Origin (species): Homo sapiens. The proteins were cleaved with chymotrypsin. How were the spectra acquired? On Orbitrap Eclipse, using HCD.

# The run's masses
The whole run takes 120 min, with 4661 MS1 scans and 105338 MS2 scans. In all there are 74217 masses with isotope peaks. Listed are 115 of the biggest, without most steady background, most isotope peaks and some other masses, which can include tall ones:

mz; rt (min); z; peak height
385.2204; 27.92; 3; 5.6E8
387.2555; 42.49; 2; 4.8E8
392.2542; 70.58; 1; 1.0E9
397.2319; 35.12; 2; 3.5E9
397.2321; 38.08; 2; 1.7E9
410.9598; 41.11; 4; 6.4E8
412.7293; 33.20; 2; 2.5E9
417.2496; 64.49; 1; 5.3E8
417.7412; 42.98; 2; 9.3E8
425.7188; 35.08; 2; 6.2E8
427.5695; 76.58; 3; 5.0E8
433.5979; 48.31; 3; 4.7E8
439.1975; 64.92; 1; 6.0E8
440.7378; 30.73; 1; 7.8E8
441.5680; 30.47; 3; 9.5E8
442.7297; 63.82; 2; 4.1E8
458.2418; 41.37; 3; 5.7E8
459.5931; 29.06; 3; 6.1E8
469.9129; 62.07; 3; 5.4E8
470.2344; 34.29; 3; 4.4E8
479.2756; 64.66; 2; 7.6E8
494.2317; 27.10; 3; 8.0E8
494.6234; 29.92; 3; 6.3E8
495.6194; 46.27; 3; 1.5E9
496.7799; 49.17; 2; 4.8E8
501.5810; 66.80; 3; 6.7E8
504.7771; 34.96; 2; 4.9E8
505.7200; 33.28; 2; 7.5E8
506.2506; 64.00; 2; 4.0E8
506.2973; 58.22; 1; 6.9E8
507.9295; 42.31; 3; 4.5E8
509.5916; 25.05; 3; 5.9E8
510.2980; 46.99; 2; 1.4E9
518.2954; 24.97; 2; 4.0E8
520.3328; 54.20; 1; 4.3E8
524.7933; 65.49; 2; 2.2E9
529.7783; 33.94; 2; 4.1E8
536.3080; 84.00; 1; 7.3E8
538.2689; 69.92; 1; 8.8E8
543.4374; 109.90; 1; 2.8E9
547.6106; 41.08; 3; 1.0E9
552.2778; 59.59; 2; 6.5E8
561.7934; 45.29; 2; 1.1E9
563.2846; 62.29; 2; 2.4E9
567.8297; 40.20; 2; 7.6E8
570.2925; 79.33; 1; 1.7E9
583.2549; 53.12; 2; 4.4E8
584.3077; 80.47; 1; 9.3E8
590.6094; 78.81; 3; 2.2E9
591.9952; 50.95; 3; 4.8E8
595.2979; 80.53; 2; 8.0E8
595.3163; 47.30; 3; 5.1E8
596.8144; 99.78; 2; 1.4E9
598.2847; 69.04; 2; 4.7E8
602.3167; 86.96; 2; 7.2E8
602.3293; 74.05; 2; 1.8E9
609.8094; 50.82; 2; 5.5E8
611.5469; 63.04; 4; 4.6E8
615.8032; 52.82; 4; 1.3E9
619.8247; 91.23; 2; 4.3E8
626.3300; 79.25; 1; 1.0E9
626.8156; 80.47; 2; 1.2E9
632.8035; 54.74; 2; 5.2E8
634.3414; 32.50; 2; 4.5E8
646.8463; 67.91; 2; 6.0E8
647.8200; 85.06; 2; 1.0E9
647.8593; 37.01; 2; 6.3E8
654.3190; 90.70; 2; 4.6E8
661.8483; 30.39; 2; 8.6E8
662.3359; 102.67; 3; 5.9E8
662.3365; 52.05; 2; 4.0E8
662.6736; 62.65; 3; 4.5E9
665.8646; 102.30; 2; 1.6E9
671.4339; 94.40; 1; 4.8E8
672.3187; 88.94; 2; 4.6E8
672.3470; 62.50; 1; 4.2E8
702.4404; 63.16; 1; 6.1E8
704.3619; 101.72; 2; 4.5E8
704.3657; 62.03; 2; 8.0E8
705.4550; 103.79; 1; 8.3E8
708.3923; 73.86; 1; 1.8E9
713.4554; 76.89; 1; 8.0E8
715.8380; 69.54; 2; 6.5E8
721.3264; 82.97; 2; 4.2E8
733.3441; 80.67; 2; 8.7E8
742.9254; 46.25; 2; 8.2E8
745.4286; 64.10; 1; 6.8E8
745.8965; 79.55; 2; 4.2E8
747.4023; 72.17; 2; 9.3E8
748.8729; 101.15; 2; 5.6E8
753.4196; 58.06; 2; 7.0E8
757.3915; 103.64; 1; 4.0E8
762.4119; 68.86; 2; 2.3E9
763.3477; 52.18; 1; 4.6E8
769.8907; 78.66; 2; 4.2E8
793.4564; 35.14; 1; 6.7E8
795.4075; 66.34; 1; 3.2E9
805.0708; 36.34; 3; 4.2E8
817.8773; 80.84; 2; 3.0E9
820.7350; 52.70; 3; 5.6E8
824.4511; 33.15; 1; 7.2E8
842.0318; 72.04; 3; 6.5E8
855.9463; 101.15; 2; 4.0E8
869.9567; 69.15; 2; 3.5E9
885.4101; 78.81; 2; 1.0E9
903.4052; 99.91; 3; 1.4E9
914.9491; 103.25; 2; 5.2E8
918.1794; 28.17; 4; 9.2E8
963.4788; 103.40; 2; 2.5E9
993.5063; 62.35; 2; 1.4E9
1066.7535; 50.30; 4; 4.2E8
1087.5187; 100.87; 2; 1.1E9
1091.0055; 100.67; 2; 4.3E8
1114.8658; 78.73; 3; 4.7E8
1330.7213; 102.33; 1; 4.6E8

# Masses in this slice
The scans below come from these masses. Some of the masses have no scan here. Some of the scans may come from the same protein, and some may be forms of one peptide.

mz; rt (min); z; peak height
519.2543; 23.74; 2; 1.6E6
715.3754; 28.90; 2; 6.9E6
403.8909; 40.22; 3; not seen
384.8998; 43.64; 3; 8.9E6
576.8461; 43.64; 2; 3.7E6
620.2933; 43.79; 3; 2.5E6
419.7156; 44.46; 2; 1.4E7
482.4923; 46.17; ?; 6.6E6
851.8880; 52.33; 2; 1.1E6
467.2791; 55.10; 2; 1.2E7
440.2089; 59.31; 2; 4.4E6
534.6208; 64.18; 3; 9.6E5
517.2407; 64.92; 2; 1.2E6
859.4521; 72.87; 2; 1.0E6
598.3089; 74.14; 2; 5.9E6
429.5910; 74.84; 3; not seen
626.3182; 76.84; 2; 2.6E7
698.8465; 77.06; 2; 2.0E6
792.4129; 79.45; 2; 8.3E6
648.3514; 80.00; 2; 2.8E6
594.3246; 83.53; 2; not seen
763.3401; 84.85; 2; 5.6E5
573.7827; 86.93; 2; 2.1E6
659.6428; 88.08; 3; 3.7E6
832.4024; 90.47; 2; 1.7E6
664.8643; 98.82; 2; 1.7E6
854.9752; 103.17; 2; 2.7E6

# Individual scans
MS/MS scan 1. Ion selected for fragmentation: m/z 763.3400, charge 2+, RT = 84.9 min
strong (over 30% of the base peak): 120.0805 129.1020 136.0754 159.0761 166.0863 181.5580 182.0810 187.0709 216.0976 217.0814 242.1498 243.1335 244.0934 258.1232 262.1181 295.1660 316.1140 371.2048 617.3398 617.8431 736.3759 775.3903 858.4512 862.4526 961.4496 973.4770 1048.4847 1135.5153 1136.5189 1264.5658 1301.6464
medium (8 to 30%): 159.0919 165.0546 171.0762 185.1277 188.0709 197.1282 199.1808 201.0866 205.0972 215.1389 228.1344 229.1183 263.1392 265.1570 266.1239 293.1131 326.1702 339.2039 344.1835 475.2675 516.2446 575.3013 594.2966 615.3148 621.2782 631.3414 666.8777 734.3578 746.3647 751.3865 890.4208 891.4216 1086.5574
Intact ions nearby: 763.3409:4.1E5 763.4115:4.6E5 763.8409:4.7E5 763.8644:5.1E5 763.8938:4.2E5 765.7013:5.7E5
Best match: FNESSADWREVW
Certainty: firm
Alternatives: n/a
From: Fatty acid synthase (FASN, P49327)
Peak assignments: 205.0972 = y1; 775.3903 = y5; 890.4208 = y6; 961.4496 = y7; 1048.4847 = y8; 1135.5153 = y9; 1264.5658 = y10; 262.1181 = b2; 120.0805 = Imm-F; 159.0919 = Imm-W; 891.4216 = y6 isotope; 1136.5189 = y9 isotope

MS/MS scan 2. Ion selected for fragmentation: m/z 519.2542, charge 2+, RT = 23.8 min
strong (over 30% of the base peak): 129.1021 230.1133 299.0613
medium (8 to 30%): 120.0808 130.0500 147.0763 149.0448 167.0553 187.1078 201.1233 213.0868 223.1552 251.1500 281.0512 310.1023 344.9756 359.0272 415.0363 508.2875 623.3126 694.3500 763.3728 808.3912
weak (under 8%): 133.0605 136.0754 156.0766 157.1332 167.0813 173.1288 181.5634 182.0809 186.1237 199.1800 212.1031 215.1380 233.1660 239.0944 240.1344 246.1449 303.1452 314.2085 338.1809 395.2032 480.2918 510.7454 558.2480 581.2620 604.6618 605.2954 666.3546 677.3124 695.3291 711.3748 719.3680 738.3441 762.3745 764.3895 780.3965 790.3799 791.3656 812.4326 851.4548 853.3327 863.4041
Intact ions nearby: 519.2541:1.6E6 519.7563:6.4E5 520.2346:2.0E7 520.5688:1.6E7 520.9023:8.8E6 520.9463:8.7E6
Best match: HLSGIDANPN
Certainty: firm
Alternatives: n/a
From: Fatty acid synthase (FASN, P49327)
Peak assignments: 133.0605 = y1; 230.1133 = y2; 251.1500 = b2; 338.1809 = b3; 395.2032 = b4; 508.2875 = b5; 623.3126 = b6; 694.3500 = b7; 808.3912 = b8; 212.1031 = y2-H2O; 213.0868 = y2-NH3; 790.3799 = b8-H2O; 791.3656 = b8-NH3; 223.1552 = a2; 480.2918 = a5; 666.3546 = a7; 780.3965 = a8

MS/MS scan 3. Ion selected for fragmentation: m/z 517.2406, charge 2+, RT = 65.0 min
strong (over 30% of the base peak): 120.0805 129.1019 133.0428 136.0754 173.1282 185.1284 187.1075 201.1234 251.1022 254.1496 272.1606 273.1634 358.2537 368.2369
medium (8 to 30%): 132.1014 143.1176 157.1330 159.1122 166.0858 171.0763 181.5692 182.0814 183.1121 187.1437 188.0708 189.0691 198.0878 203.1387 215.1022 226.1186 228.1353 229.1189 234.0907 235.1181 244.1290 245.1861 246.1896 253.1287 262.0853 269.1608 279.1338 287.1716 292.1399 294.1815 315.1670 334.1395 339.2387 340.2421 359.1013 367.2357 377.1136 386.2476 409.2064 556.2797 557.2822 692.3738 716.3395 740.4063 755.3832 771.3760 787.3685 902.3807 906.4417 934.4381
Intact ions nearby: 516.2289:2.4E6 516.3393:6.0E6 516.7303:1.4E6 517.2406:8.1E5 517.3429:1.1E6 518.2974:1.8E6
Best match: not identified

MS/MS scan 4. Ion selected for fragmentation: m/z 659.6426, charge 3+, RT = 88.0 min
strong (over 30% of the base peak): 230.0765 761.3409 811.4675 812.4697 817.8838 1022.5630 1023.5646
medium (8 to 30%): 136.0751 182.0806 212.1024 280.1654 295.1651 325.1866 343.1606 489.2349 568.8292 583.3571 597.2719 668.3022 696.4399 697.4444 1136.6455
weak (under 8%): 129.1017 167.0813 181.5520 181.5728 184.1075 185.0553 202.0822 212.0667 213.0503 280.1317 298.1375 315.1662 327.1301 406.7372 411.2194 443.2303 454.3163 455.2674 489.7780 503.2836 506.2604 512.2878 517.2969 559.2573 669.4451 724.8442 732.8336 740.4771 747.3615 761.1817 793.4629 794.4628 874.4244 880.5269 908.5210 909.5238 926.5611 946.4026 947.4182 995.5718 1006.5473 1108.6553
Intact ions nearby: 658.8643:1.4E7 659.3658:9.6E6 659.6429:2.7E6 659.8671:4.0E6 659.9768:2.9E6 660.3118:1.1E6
Best match: DNLIGGVDMVTDDDRRW
Certainty: good
Alternatives: n/a
From: Fatty acid synthase (FASN, P49327)
Peak assignments: 517.2969 = y3; 597.2719 = y9++; 732.8336 = y12++; 761.3409 = y13++; 817.8838 = y14++; 874.4244 = y15++; 230.0765 = b2; 343.1606 = b3; 946.4026 = y7-NH3; 212.0667 = b2-H2O; 213.0503 = b2-NH3; 202.0822 = a2; 315.1662 = a3

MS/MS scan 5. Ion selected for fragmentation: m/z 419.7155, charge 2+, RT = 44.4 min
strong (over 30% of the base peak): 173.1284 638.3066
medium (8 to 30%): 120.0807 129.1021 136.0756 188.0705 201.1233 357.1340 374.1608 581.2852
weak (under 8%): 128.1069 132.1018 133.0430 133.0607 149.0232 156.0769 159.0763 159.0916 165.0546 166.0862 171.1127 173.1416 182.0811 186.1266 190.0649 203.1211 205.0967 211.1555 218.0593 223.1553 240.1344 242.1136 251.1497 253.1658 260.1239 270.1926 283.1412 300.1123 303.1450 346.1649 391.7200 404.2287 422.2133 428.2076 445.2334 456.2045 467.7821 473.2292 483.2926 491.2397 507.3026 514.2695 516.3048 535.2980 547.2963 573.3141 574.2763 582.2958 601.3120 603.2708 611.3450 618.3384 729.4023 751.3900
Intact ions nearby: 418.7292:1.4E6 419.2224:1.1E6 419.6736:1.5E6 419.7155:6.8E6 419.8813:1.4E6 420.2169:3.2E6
Best match: SLGC(cam)RVF
Certainty: good
Alternatives: n/a
From: Fatty acid synthase (FASN, P49327)
Peak assignments: 166.0862 = y1; 581.2852 = y4; 638.3066 = y5; 751.3900 = y6; 201.1233 = b2; 574.2763 = b5; 404.2287 = y3-NH3; 240.1344 = b3-H2O; 173.1284 = a2; 171.1127 = internal-LG; 190.0649 = internal-GC(cam)-CO; 218.0593 = internal-GC(cam); 374.1608 = internal-GC(cam)R; 473.2292 = internal-GC(cam)RV; 120.0807 = Imm-F; 133.0430 = Imm-C(cam)

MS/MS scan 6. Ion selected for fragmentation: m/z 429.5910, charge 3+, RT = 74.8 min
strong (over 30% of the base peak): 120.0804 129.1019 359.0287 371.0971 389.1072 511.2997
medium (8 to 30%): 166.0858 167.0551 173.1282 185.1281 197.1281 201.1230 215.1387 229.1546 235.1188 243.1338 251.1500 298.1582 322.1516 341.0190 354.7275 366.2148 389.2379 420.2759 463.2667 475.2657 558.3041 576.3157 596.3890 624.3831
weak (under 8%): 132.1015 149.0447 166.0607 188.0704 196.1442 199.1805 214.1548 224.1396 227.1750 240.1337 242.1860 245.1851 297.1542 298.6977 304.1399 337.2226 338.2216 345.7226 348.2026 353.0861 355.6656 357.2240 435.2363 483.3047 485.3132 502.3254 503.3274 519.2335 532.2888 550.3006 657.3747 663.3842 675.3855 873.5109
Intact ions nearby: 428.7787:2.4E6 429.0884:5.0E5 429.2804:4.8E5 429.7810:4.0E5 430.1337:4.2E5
Best match: SRIPGLLSPHPL
Certainty: firm
Alternatives: n/a
From: Fatty acid synthase (FASN, P49327)
Peak assignments: 132.1015 = y1; 229.1546 = y2; 366.2148 = y3; 463.2667 = y4; 550.3006 = y5; 663.3842 = y6; 357.2240 = b3; 511.2997 = b5; 624.3831 = b6; 348.2026 = y3-H2O; 532.2888 = y5-H2O; 483.3047 = a5; 596.3890 = a6

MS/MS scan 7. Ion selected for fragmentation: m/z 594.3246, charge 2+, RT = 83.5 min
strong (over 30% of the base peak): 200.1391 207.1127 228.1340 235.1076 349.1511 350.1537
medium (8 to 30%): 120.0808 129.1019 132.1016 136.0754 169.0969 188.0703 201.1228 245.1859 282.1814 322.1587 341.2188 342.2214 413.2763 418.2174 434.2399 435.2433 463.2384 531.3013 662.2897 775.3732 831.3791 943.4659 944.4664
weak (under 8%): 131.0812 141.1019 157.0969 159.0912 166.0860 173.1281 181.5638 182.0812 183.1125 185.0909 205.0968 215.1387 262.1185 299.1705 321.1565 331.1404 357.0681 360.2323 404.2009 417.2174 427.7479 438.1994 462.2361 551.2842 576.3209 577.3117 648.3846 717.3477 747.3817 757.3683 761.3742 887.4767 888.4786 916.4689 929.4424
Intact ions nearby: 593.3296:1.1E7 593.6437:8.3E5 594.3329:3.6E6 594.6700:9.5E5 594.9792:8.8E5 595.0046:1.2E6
Best match: HSPNPEIPALL
Certainty: good
Alternatives: n/a
From: Fatty acid synthase (FASN, P49327)
Peak assignments: 132.1016 = y1; 245.1859 = y2; 413.2763 = y4; 662.2897 = b6; 775.3732 = b7; 943.4659 = b9; 757.3683 = b7-H2O; 747.3817 = a7

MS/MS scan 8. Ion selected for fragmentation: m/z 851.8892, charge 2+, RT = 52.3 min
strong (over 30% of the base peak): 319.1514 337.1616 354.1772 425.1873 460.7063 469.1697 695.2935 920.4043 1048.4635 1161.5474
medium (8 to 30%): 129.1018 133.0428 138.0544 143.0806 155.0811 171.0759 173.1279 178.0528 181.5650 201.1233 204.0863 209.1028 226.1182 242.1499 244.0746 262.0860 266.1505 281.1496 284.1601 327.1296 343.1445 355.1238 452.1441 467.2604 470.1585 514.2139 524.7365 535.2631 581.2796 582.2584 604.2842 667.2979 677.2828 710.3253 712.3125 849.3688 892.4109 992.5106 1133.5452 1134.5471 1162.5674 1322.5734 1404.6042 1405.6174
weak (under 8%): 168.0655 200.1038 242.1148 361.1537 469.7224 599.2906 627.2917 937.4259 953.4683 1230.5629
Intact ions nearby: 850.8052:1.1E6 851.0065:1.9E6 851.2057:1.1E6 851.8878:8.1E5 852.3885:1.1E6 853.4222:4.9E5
Best match: HAQPTC(cam)PGAQLC(cam)TVY
Certainty: firm
Alternatives: n/a
From: Fatty acid synthase (FASN, P49327)
Peak assignments: 281.1496 = y2; 209.1028 = b2; 337.1616 = b3; 535.2631 = b5; 695.2935 = b6; 849.3688 = b8; 425.1873 = b8++; 920.4043 = b9; 460.7063 = b9++; 1048.4635 = b10; 524.7365 = b10++; 1161.5474 = b11; 581.2796 = b11++; 319.1514 = b3-H2O; 677.2828 = b6-H2O; 1404.6042 = b13-H2O; 667.2979 = a6; 892.4109 = a9; 1133.5452 = a11; 155.0811 = internal-PG; 173.1279 = internal-TV-CO; 200.1038 = internal-AQ; 201.1233 = internal-TV; 226.1182 = internal-QP; 242.1499 = internal-QL; 244.0746 = internal-TC(cam)-H2O; 262.0860 = internal-TC(cam); 343.1445 = internal-C(cam)TV-H2O; 354.1772 = internal-PGAQ; 361.1537 = internal-C(cam)TV; 467.2604 = internal-PGAQL; 627.2917 = internal-PGAQLC(cam); 133.0428 = Imm-C(cam); 1134.5471 = a11 isotope; 1405.6174 = b13-H2O isotope

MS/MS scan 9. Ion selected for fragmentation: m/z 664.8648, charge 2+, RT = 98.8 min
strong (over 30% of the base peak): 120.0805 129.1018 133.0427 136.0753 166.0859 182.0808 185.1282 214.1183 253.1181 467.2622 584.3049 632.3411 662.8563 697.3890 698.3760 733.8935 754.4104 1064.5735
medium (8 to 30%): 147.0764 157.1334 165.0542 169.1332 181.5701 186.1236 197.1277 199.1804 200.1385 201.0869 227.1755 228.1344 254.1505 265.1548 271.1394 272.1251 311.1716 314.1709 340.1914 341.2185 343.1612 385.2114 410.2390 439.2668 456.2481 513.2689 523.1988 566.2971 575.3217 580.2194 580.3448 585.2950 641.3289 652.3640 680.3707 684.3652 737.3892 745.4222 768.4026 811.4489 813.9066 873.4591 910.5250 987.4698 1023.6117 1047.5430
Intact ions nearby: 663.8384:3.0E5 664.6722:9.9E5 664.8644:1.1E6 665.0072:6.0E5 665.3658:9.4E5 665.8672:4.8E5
Best match: IAEAAQLGPVGGVF
Certainty: firm
Alternatives: n/a
From: Fatty acid synthase (FASN, P49327)
Peak assignments: 166.0859 = y1; 265.1548 = y2; 575.3217 = y6; 632.3411 = y7; 745.4222 = y8; 185.1282 = b2; 314.1709 = b3; 385.2114 = b4; 456.2481 = b5; 584.3049 = b6; 697.3890 = b7; 754.4104 = b8; 1064.5735 = b12; 566.2971 = b6-H2O; 680.3707 = b7-NH3; 737.3892 = b8-NH3; 1047.5430 = b12-NH3; 157.1334 = a2; 214.1183 = internal-VGG; 254.1505 = internal-GPV; 271.1394 = internal-AAQ; 272.1251 = internal-AEA; 311.1716 = internal-GPVG; 343.1612 = internal-AEAA; 410.2390 = internal-PVGGV; 120.0805 = Imm-F

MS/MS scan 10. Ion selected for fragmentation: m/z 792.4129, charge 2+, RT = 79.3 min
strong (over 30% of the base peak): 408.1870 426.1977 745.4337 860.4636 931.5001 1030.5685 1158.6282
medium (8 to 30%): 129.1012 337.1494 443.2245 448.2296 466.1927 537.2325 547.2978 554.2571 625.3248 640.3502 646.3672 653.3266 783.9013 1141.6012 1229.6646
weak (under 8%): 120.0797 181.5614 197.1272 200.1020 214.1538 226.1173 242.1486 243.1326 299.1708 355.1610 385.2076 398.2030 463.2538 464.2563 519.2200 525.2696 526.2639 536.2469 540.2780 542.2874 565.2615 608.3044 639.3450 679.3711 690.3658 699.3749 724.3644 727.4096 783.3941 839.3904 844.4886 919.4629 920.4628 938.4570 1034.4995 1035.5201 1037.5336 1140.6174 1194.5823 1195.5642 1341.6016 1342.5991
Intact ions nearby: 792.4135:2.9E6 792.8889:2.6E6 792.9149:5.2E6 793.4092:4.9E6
Best match: (pyro)-QDKAQVADVVVSRW
Certainty: firm
Alternatives: n/a
From: Fatty acid synthase (FASN, P49327)
Peak assignments: 448.2296 = y3; 547.2978 = y4; 646.3672 = y5; 745.4337 = y6; 860.4636 = y7; 931.5001 = y8; 1030.5685 = y9; 1158.6282 = y10; 1229.6646 = y11; 355.1610 = b3; 426.1977 = b4; 554.2571 = b5; 653.3266 = b6; 724.3644 = b7; 839.3904 = b8; 938.4570 = b9; 1037.5336 = b10; 690.3658 = b13++; 1140.6174 = y10-H2O; 1141.6012 = y10-NH3; 337.1494 = b3-H2O; 408.1870 = b4-H2O; 536.2469 = b5-H2O; 537.2325 = b5-NH3; 398.2030 = a4; 526.2639 = a5; 783.9013 = precursor-NH3++; 200.1020 = internal-AQ; 299.1708 = internal-AQV; 385.2076 = internal-VADV; 443.2245 = internal-DKAQ

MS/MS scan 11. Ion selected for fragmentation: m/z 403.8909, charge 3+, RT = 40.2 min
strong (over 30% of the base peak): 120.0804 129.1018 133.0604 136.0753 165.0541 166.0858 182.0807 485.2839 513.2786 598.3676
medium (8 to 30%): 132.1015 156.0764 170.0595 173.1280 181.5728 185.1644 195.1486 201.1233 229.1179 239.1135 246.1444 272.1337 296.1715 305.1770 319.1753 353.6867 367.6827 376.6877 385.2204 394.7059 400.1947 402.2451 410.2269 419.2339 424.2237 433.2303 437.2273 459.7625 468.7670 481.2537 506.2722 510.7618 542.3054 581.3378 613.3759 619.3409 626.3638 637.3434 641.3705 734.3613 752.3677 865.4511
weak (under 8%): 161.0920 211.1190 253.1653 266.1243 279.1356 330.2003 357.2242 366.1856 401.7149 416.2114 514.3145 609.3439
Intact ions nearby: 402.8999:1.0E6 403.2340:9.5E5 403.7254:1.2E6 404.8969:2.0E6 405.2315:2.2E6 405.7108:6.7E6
Best match: HTGGKGVDLVLN
Certainty: firm
Alternatives: n/a
From: Fatty acid synthase (FASN, P49327)
Peak assignments: 133.0604 = y1; 246.1444 = y2; 239.1135 = b2; 481.2537 = b5; 637.3434 = b7; 319.1753 = b7++; 752.3677 = b8; 376.6877 = b8++; 865.4511 = b9; 433.2303 = b9++; 229.1179 = y2-NH3; 734.3613 = b8-H2O; 367.6827 = b8-H2O++; 424.2237 = b9-H2O++; 211.1190 = a2; 609.3439 = a7

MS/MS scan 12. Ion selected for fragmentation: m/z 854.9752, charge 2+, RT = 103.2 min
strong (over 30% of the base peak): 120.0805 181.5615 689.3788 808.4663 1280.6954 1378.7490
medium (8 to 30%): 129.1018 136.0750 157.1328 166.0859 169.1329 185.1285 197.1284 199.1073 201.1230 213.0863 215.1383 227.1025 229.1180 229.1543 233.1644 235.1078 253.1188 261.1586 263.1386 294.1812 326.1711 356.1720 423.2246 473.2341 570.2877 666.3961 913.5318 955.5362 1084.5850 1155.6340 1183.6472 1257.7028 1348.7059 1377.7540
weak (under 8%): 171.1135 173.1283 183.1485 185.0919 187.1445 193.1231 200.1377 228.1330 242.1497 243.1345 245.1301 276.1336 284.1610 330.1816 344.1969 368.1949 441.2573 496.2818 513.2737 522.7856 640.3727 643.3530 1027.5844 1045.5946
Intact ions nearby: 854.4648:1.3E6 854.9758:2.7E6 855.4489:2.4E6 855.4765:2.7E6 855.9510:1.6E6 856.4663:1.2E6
Best match: ALFPPVEFPAPRGTPL
Certainty: firm
Alternatives: n/a
From: Fatty acid synthase (FASN, P49327)
Peak assignments: 229.1543 = y2; 640.3727 = y6; 808.4663 = y8; 955.5362 = y9; 1084.5850 = y10; 1183.6472 = y11; 1280.6954 = y12; 1377.7540 = y13; 689.3788 = y13++; 185.1285 = b2; 157.1328 = a2; 169.1329 = internal-PV-CO; 171.1135 = internal-TP-CO; 197.1284 = internal-PV; 199.1073 = internal-TP; 201.1230 = internal-VE-CO; 229.1180 = internal-VE; 233.1644 = internal-LF-CO; 245.1301 = internal-FP; 261.1586 = internal-LF; 294.1812 = internal-PPV; 326.1711 = internal-PVE; 423.2246 = internal-PPVE; 570.2877 = internal-PPVEF; 120.0805 = Imm-F; 1378.7490 = y13 isotope

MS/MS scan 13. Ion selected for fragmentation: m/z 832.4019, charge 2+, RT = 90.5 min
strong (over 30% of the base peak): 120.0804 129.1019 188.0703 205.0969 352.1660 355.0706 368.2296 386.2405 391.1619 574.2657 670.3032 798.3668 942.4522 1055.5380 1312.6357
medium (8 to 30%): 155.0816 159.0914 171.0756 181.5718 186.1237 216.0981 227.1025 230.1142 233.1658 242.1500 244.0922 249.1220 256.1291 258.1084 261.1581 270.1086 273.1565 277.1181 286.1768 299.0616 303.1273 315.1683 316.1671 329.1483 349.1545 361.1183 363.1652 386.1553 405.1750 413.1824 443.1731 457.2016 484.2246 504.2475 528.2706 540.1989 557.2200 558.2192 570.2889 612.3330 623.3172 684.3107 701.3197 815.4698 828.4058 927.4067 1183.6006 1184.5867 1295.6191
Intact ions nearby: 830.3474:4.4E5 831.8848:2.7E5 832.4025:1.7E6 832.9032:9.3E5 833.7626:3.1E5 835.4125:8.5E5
Best match: SGKLPESENLQEFW
Certainty: firm
Alternatives: n/a
From: Fatty acid synthase (FASN, P49327)
Peak assignments: 205.0969 = y1; 352.1660 = y2; 273.1565 = b3; 386.2405 = b4; 612.3330 = b6; 828.4058 = b8; 942.4522 = b9; 1055.5380 = b10; 528.2706 = b10++; 1183.6006 = b11; 1312.6357 = b12; 256.1291 = b3-NH3; 368.2296 = b4-H2O; 1295.6191 = b12-NH3; 405.1750 = internal-QEF; 557.2200 = internal-PESEN; 670.3032 = internal-PESENL; 120.0804 = Imm-F; 159.0914 = Imm-W

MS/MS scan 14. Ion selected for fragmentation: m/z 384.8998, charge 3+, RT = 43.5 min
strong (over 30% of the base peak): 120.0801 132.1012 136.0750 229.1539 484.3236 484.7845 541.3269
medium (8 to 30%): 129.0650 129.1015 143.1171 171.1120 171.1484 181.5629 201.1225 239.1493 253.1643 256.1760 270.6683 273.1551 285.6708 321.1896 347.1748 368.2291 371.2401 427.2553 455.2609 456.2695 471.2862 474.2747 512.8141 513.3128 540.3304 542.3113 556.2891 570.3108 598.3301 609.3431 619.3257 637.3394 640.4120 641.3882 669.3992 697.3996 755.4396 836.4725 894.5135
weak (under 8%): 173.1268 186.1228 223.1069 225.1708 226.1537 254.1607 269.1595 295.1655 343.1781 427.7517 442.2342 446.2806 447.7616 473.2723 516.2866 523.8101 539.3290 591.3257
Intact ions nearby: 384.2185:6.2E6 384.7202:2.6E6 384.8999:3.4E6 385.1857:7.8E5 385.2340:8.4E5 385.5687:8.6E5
Best match: AGIRDGVVRPL
Certainty: firm
Alternatives: n/a
From: Fatty acid synthase (FASN, P49327)
Peak assignments: 132.1012 = y1; 229.1539 = y2; 484.3236 = y4; 640.4120 = y6; 755.4396 = y7; 456.2695 = y8++; 512.8141 = y9++; 541.3269 = y10++; 129.0650 = b2; 368.2291 = y3-NH3; 894.5135 = y8-NH3; 447.7616 = y8-NH3++; 513.3128 = y9++ isotope

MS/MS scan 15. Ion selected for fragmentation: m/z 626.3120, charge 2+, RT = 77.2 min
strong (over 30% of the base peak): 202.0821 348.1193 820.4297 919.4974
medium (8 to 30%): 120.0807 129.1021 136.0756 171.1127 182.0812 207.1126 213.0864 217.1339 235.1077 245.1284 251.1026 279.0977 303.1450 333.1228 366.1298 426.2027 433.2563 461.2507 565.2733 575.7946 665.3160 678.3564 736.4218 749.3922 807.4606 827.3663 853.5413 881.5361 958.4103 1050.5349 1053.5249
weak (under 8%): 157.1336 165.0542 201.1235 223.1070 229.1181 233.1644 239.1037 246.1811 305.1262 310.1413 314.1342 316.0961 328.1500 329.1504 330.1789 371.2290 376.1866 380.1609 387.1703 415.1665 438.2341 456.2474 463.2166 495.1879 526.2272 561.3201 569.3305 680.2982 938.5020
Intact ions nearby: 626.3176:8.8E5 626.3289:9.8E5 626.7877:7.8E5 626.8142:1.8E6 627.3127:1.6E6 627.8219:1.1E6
Best match: SNMVAALREGGF
Certainty: firm
Alternatives: n/a
From: Fatty acid synthase (FASN, P49327)
Peak assignments: 223.1070 = y2; 565.2733 = y5; 678.3564 = y6; 749.3922 = y7; 820.4297 = y8; 919.4974 = y9; 1050.5349 = y10; 202.0821 = b2; 333.1228 = b3; 316.0961 = b3-NH3; 415.1665 = b4-NH3; 305.1262 = a3; 120.0807 = Imm-F

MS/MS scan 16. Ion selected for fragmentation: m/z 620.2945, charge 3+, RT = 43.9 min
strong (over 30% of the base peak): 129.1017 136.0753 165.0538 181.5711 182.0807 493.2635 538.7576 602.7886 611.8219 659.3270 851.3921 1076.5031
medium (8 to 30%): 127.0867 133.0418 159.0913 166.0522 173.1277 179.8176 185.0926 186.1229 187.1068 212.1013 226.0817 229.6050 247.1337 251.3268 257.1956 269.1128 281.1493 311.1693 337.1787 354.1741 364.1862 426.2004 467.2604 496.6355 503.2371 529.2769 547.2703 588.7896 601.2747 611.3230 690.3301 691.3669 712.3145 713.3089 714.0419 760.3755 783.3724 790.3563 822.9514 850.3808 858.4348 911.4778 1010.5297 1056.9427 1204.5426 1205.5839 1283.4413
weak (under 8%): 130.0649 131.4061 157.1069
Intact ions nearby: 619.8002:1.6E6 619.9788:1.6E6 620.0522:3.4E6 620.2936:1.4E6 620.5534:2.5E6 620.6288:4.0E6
Against scan 8, this peptide measures about 156.10 Da heavier. Shared peaks include scan 8's y2. Shifted by that mass, divided by the ion's charge: scan 8's b3 to 493.2635 (b4 here), b5 to 691.3669 (b6 here), b6 to 851.3921 (b7 here), b8++ to 503.2371 (b9++ here), b9 to 1076.5031 (b10 here).
Best match: RHAQPTC(cam)PGAQLC(cam)TVY
Certainty: firm
Alternatives: n/a
From: Fatty acid synthase (FASN, P49327)
Peak assignments: 182.0807 = y1; 281.1493 = y2; 783.3724 = y6; 493.2635 = b4; 247.1337 = b4++; 691.3669 = b6; 851.3921 = b7; 426.2004 = b7++; 503.2371 = b9++; 1076.5031 = b10; 538.7576 = b10++; 602.7886 = b11++; 659.3270 = b12++; 364.1862 = y3-H2O; 337.1787 = b6-H2O++; 354.1741 = internal-PGAQ; 467.2604 = internal-PGAQL; 133.0418 = Imm-C(cam); 136.0753 = Imm-Y

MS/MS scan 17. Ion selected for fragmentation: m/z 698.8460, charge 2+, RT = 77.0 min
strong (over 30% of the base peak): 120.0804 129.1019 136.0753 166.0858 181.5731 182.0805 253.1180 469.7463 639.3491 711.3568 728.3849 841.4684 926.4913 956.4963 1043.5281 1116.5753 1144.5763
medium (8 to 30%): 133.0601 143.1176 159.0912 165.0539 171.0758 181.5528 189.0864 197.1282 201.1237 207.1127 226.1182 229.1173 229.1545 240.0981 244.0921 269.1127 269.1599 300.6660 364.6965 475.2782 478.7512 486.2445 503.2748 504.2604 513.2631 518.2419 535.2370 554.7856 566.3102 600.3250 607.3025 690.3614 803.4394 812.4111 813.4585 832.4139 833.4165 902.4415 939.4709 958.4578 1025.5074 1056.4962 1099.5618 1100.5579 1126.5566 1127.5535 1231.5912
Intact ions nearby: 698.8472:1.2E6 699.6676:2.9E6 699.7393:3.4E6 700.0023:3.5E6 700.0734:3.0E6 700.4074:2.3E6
Best match: QARFPQLDSTSF
Certainty: firm
Alternatives: n/a
From: Fatty acid synthase (FASN, P49327)
Peak assignments: 166.0858 = y1; 253.1180 = y2; 503.2748 = b4; 600.3250 = b5; 728.3849 = b6; 364.6965 = b6++; 841.4684 = b7; 956.4963 = b8; 478.7512 = b8++; 1043.5281 = b9; 1144.5763 = b10; 486.2445 = b4-NH3; 711.3568 = b6-NH3; 939.4709 = b8-NH3; 469.7463 = b8-H2O++; 513.2631 = b9-H2O++; 1126.5566 = b10-H2O; 1127.5535 = b10-NH3; 607.3025 = b11-H2O++; 475.2782 = a4; 1116.5753 = a10; 171.0758 = internal-ST-H2O; 189.0864 = internal-ST; 201.1237 = internal-LD-CO; 226.1182 = internal-PQ; 229.1173 = internal-LD; 120.0804 = Imm-F

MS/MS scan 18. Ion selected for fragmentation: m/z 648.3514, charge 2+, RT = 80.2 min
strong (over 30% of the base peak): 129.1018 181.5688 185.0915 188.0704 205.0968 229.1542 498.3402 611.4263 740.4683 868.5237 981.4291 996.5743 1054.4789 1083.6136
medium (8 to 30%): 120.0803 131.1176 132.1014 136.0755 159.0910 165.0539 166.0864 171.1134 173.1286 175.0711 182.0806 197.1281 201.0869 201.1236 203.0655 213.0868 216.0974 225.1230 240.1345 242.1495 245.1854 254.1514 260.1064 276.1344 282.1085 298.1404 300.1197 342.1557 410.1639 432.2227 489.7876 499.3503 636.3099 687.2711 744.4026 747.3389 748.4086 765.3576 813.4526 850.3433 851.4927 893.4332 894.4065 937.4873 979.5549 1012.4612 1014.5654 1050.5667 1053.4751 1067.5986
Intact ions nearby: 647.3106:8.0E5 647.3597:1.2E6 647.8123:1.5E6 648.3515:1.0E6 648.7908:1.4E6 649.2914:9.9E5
Best match: DPSQQELPRLL
Certainty: firm
Alternatives: n/a
From: Fatty acid synthase (FASN, P49327)
Peak assignments: 132.1014 = y1; 245.1854 = y2; 498.3402 = y4; 611.4263 = y5; 740.4683 = y6; 868.5237 = y7; 996.5743 = y8; 1083.6136 = y9; 213.0868 = b2; 300.1197 = b3; 851.4927 = y7-NH3; 979.5549 = y8-NH3; 489.7876 = y8-H2O++; 282.1085 = b3-H2O; 410.1639 = b4-H2O; 185.0915 = a2

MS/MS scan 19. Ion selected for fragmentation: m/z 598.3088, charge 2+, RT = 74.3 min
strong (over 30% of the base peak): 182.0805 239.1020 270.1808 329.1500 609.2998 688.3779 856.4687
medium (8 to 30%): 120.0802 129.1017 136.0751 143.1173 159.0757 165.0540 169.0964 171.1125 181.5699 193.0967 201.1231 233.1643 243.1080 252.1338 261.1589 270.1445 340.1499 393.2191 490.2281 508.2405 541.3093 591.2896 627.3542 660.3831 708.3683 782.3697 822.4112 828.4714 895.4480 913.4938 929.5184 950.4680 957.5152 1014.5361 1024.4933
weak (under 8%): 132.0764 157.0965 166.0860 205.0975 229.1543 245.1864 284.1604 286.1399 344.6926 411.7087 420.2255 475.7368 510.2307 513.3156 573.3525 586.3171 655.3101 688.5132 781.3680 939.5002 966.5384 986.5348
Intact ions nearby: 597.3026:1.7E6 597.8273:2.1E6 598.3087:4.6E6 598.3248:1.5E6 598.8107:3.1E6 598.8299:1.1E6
Best match: DGRVLFPATGY
Certainty: firm
Alternatives: n/a
From: Fatty acid synthase (FASN, P49327)
Peak assignments: 182.0805 = y1; 239.1020 = y2; 340.1499 = y3; 508.2405 = y5; 655.3101 = y6; 541.3093 = b5; 688.3779 = b6; 344.6926 = b6++; 393.2191 = b7++; 856.4687 = b8; 957.5152 = b9; 1014.5361 = b10; 490.2281 = y5-H2O; 420.2255 = b8-NH3++; 939.5002 = b9-H2O; 513.3156 = a5; 660.3831 = a6; 828.4714 = a8; 929.5184 = a9; 159.0757 = internal-TG; 169.0964 = internal-PA; 233.1643 = internal-LF-CO; 252.1338 = internal-PAT-H2O; 261.1589 = internal-LF; 270.1445 = internal-PAT; 120.0802 = Imm-F; 136.0751 = Imm-Y

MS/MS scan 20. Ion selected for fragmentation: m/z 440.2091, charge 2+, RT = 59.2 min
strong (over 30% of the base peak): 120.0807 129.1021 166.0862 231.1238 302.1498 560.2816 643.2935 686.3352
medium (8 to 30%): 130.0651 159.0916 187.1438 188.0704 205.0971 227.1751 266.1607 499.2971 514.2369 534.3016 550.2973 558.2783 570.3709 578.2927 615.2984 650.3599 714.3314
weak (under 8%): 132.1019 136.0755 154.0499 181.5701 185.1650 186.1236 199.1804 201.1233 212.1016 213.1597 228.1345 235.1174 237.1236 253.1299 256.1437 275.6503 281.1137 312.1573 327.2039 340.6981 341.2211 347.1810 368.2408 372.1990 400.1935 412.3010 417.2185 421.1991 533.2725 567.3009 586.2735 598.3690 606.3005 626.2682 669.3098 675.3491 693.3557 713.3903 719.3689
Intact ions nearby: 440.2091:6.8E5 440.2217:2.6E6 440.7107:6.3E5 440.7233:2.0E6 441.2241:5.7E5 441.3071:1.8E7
Best match: RDGAWGAF
Certainty: firm
Alternatives: n/a
From: Fatty acid synthase (FASN, P49327)
Peak assignments: 166.0862 = y1; 237.1236 = y2; 400.1935 = b4; 586.2735 = b5; 643.2935 = b6; 714.3314 = b7; 626.2682 = b6-NH3; 372.1990 = a4; 558.2783 = a5; 615.2984 = a6; 686.3352 = a7; 120.0807 = Imm-F; 159.0916 = Imm-W

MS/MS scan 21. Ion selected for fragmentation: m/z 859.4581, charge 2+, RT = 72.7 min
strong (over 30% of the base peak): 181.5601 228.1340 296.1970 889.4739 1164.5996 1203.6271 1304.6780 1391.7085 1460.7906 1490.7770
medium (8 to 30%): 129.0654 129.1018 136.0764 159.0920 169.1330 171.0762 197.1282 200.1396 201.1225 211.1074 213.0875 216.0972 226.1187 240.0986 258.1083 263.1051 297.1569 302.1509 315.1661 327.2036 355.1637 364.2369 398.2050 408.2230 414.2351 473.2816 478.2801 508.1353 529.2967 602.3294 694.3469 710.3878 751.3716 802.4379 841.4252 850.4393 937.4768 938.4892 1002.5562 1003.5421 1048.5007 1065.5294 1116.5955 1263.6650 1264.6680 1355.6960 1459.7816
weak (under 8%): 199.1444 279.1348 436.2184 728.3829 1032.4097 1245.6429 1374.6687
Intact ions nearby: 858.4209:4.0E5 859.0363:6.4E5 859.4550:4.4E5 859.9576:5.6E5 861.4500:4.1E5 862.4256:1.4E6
Best match: VQVSTSNISSLEGARGL
Certainty: firm
Alternatives: n/a
From: Fatty acid synthase (FASN, P49327)
Peak assignments: 473.2816 = y5; 602.3294 = y6; 802.4379 = y8; 889.4739 = y9; 1002.5562 = y10; 1203.6271 = y12; 1304.6780 = y13; 1391.7085 = y14; 1490.7770 = y15; 228.1340 = b2; 327.2036 = b3; 414.2351 = b4; 1116.5955 = b11; 1245.6429 = b12; 1374.6687 = y14-NH3; 211.1074 = b2-NH3; 1355.6960 = b14-H2O; 200.1396 = a2; 850.4393 = precursor-H2O++; 129.0654 = internal-GA; 201.1225 = internal-IS; 240.0986 = internal-EGA-H2O; 258.1083 = internal-EGA; 297.1569 = internal-QVS-H2O; 315.1661 = internal-QVS

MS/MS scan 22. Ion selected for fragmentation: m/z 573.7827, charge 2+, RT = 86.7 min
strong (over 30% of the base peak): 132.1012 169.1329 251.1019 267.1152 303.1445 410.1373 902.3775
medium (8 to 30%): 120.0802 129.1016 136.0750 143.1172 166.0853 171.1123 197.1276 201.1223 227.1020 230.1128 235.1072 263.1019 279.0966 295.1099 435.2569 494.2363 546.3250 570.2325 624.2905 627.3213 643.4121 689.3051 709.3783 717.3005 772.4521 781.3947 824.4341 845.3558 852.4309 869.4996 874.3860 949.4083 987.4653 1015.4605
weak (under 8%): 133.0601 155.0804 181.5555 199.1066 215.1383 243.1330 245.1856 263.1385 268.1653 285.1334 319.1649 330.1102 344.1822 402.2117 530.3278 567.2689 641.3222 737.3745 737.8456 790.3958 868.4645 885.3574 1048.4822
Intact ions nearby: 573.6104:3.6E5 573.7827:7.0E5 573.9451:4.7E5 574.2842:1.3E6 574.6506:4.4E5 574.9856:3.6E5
Best match: DYGPHFQGIL
Certainty: good
Alternatives: n/a
From: Fatty acid synthase (FASN, P49327)
Peak assignments: 132.1012 = y1; 245.1856 = y2; 868.4645 = y8; 279.0966 = b2; 570.2325 = b5; 717.3005 = b6; 845.3558 = b7; 902.3775 = b8; 1015.4605 = b9; 885.3574 = b8-NH3; 251.1019 = a2; 689.3051 = a6; 874.3860 = a8; 987.4653 = a9; 567.2689 = internal-PHFQG; 120.0802 = Imm-F; 136.0750 = Imm-Y
Probable second peptide in the scan: NGERAVPGAPELLERL/3 at m/z 574.32, with 530.3278 = y4; 627.3213 = b6; 643.4121 = y5; 772.4521 = y6; 781.3947 = b8; 852.4309 = b9

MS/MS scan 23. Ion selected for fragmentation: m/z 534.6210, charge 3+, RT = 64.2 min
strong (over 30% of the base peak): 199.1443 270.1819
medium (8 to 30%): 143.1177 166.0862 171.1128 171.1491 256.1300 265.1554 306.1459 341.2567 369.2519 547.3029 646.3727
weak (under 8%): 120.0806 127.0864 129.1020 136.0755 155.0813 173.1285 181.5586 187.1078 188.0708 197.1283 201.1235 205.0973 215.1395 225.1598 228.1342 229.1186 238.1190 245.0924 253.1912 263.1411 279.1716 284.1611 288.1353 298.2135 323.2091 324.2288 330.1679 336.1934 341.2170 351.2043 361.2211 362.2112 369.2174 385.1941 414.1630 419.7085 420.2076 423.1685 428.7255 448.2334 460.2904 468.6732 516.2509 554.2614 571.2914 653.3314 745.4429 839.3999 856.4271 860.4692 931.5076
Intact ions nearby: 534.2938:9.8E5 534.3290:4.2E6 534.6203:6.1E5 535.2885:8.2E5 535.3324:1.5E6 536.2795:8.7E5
Best match: QDKAQVADVVVSRW isolated at M+1
Certainty: good
Alternatives: n/a
From: Fatty acid synthase (FASN, P49327)
Peak assignments: 205.0973 = y1; 448.2334 = y3; 547.3029 = y4; 646.3727 = y5; 745.4429 = y6; 860.4692 = y7; 931.5076 = y8; 571.2914 = b5; 856.4271 = b8; 554.2614 = b5-NH3; 653.3314 = b6-NH3; 839.3999 = b8-NH3; 419.7085 = b8-H2O++; 420.2076 = b8-H2O++ isotope

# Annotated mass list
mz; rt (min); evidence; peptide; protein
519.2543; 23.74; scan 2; HLSGIDANPN; FASN
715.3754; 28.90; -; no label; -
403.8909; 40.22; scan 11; HTGGKGVDLVLN; FASN
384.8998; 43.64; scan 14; AGIRDGVVRPL; FASN
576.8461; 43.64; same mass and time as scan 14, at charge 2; AGIRDGVVRPL; FASN
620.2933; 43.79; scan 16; RHAQPTC(cam)PGAQLC(cam)TVY; FASN
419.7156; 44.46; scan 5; SLGC(cam)RVF; FASN
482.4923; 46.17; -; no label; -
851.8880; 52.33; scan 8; HAQPTC(cam)PGAQLC(cam)TVY; FASN
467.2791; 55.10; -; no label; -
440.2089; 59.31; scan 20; RDGAWGAF; FASN
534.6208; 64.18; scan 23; QDKAQVADVVVSRW isolated at M+1; FASN
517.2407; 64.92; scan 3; no label; -
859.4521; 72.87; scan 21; VQVSTSNISSLEGARGL; FASN
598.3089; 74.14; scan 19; DGRVLFPATGY; FASN
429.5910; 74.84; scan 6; SRIPGLLSPHPL; FASN
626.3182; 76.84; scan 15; SNMVAALREGGF; FASN
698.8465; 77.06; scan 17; QARFPQLDSTSF; FASN
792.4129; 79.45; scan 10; (pyro)-QDKAQVADVVVSRW; FASN
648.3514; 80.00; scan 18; DPSQQELPRLL; FASN
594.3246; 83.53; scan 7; HSPNPEIPALL; FASN
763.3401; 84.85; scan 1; FNESSADWREVW; FASN
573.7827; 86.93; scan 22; DYGPHFQGIL; FASN
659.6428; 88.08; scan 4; DNLIGGVDMVTDDDRRW; FASN
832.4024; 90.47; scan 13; SGKLPESENLQEFW; FASN
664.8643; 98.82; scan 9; IAEAAQLGPVGGVF; FASN
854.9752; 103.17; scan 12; ALFPPVEFPAPRGTPL; FASN

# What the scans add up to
- Scans 1, 2, 4, 5, 6, 7, 8, 9, 10, 11, 12, 13, 14, 15, 16, 17, 18, 19, 20, 21, 22 and 23: 21 peptides of Fatty acid synthase (FASN, P49327). These scans cover residues 10-40, 360-370, 804-829, 881-891, 1000-1009, 1070-1083, 1172-1182, 1254-1265, 1330-1341, 1507-1514, 1552-1567, 1690-1696, 1709-1720, 1735-1746, 1800-1811, 1816-1826 and 1939-1969 of its 2511 residues.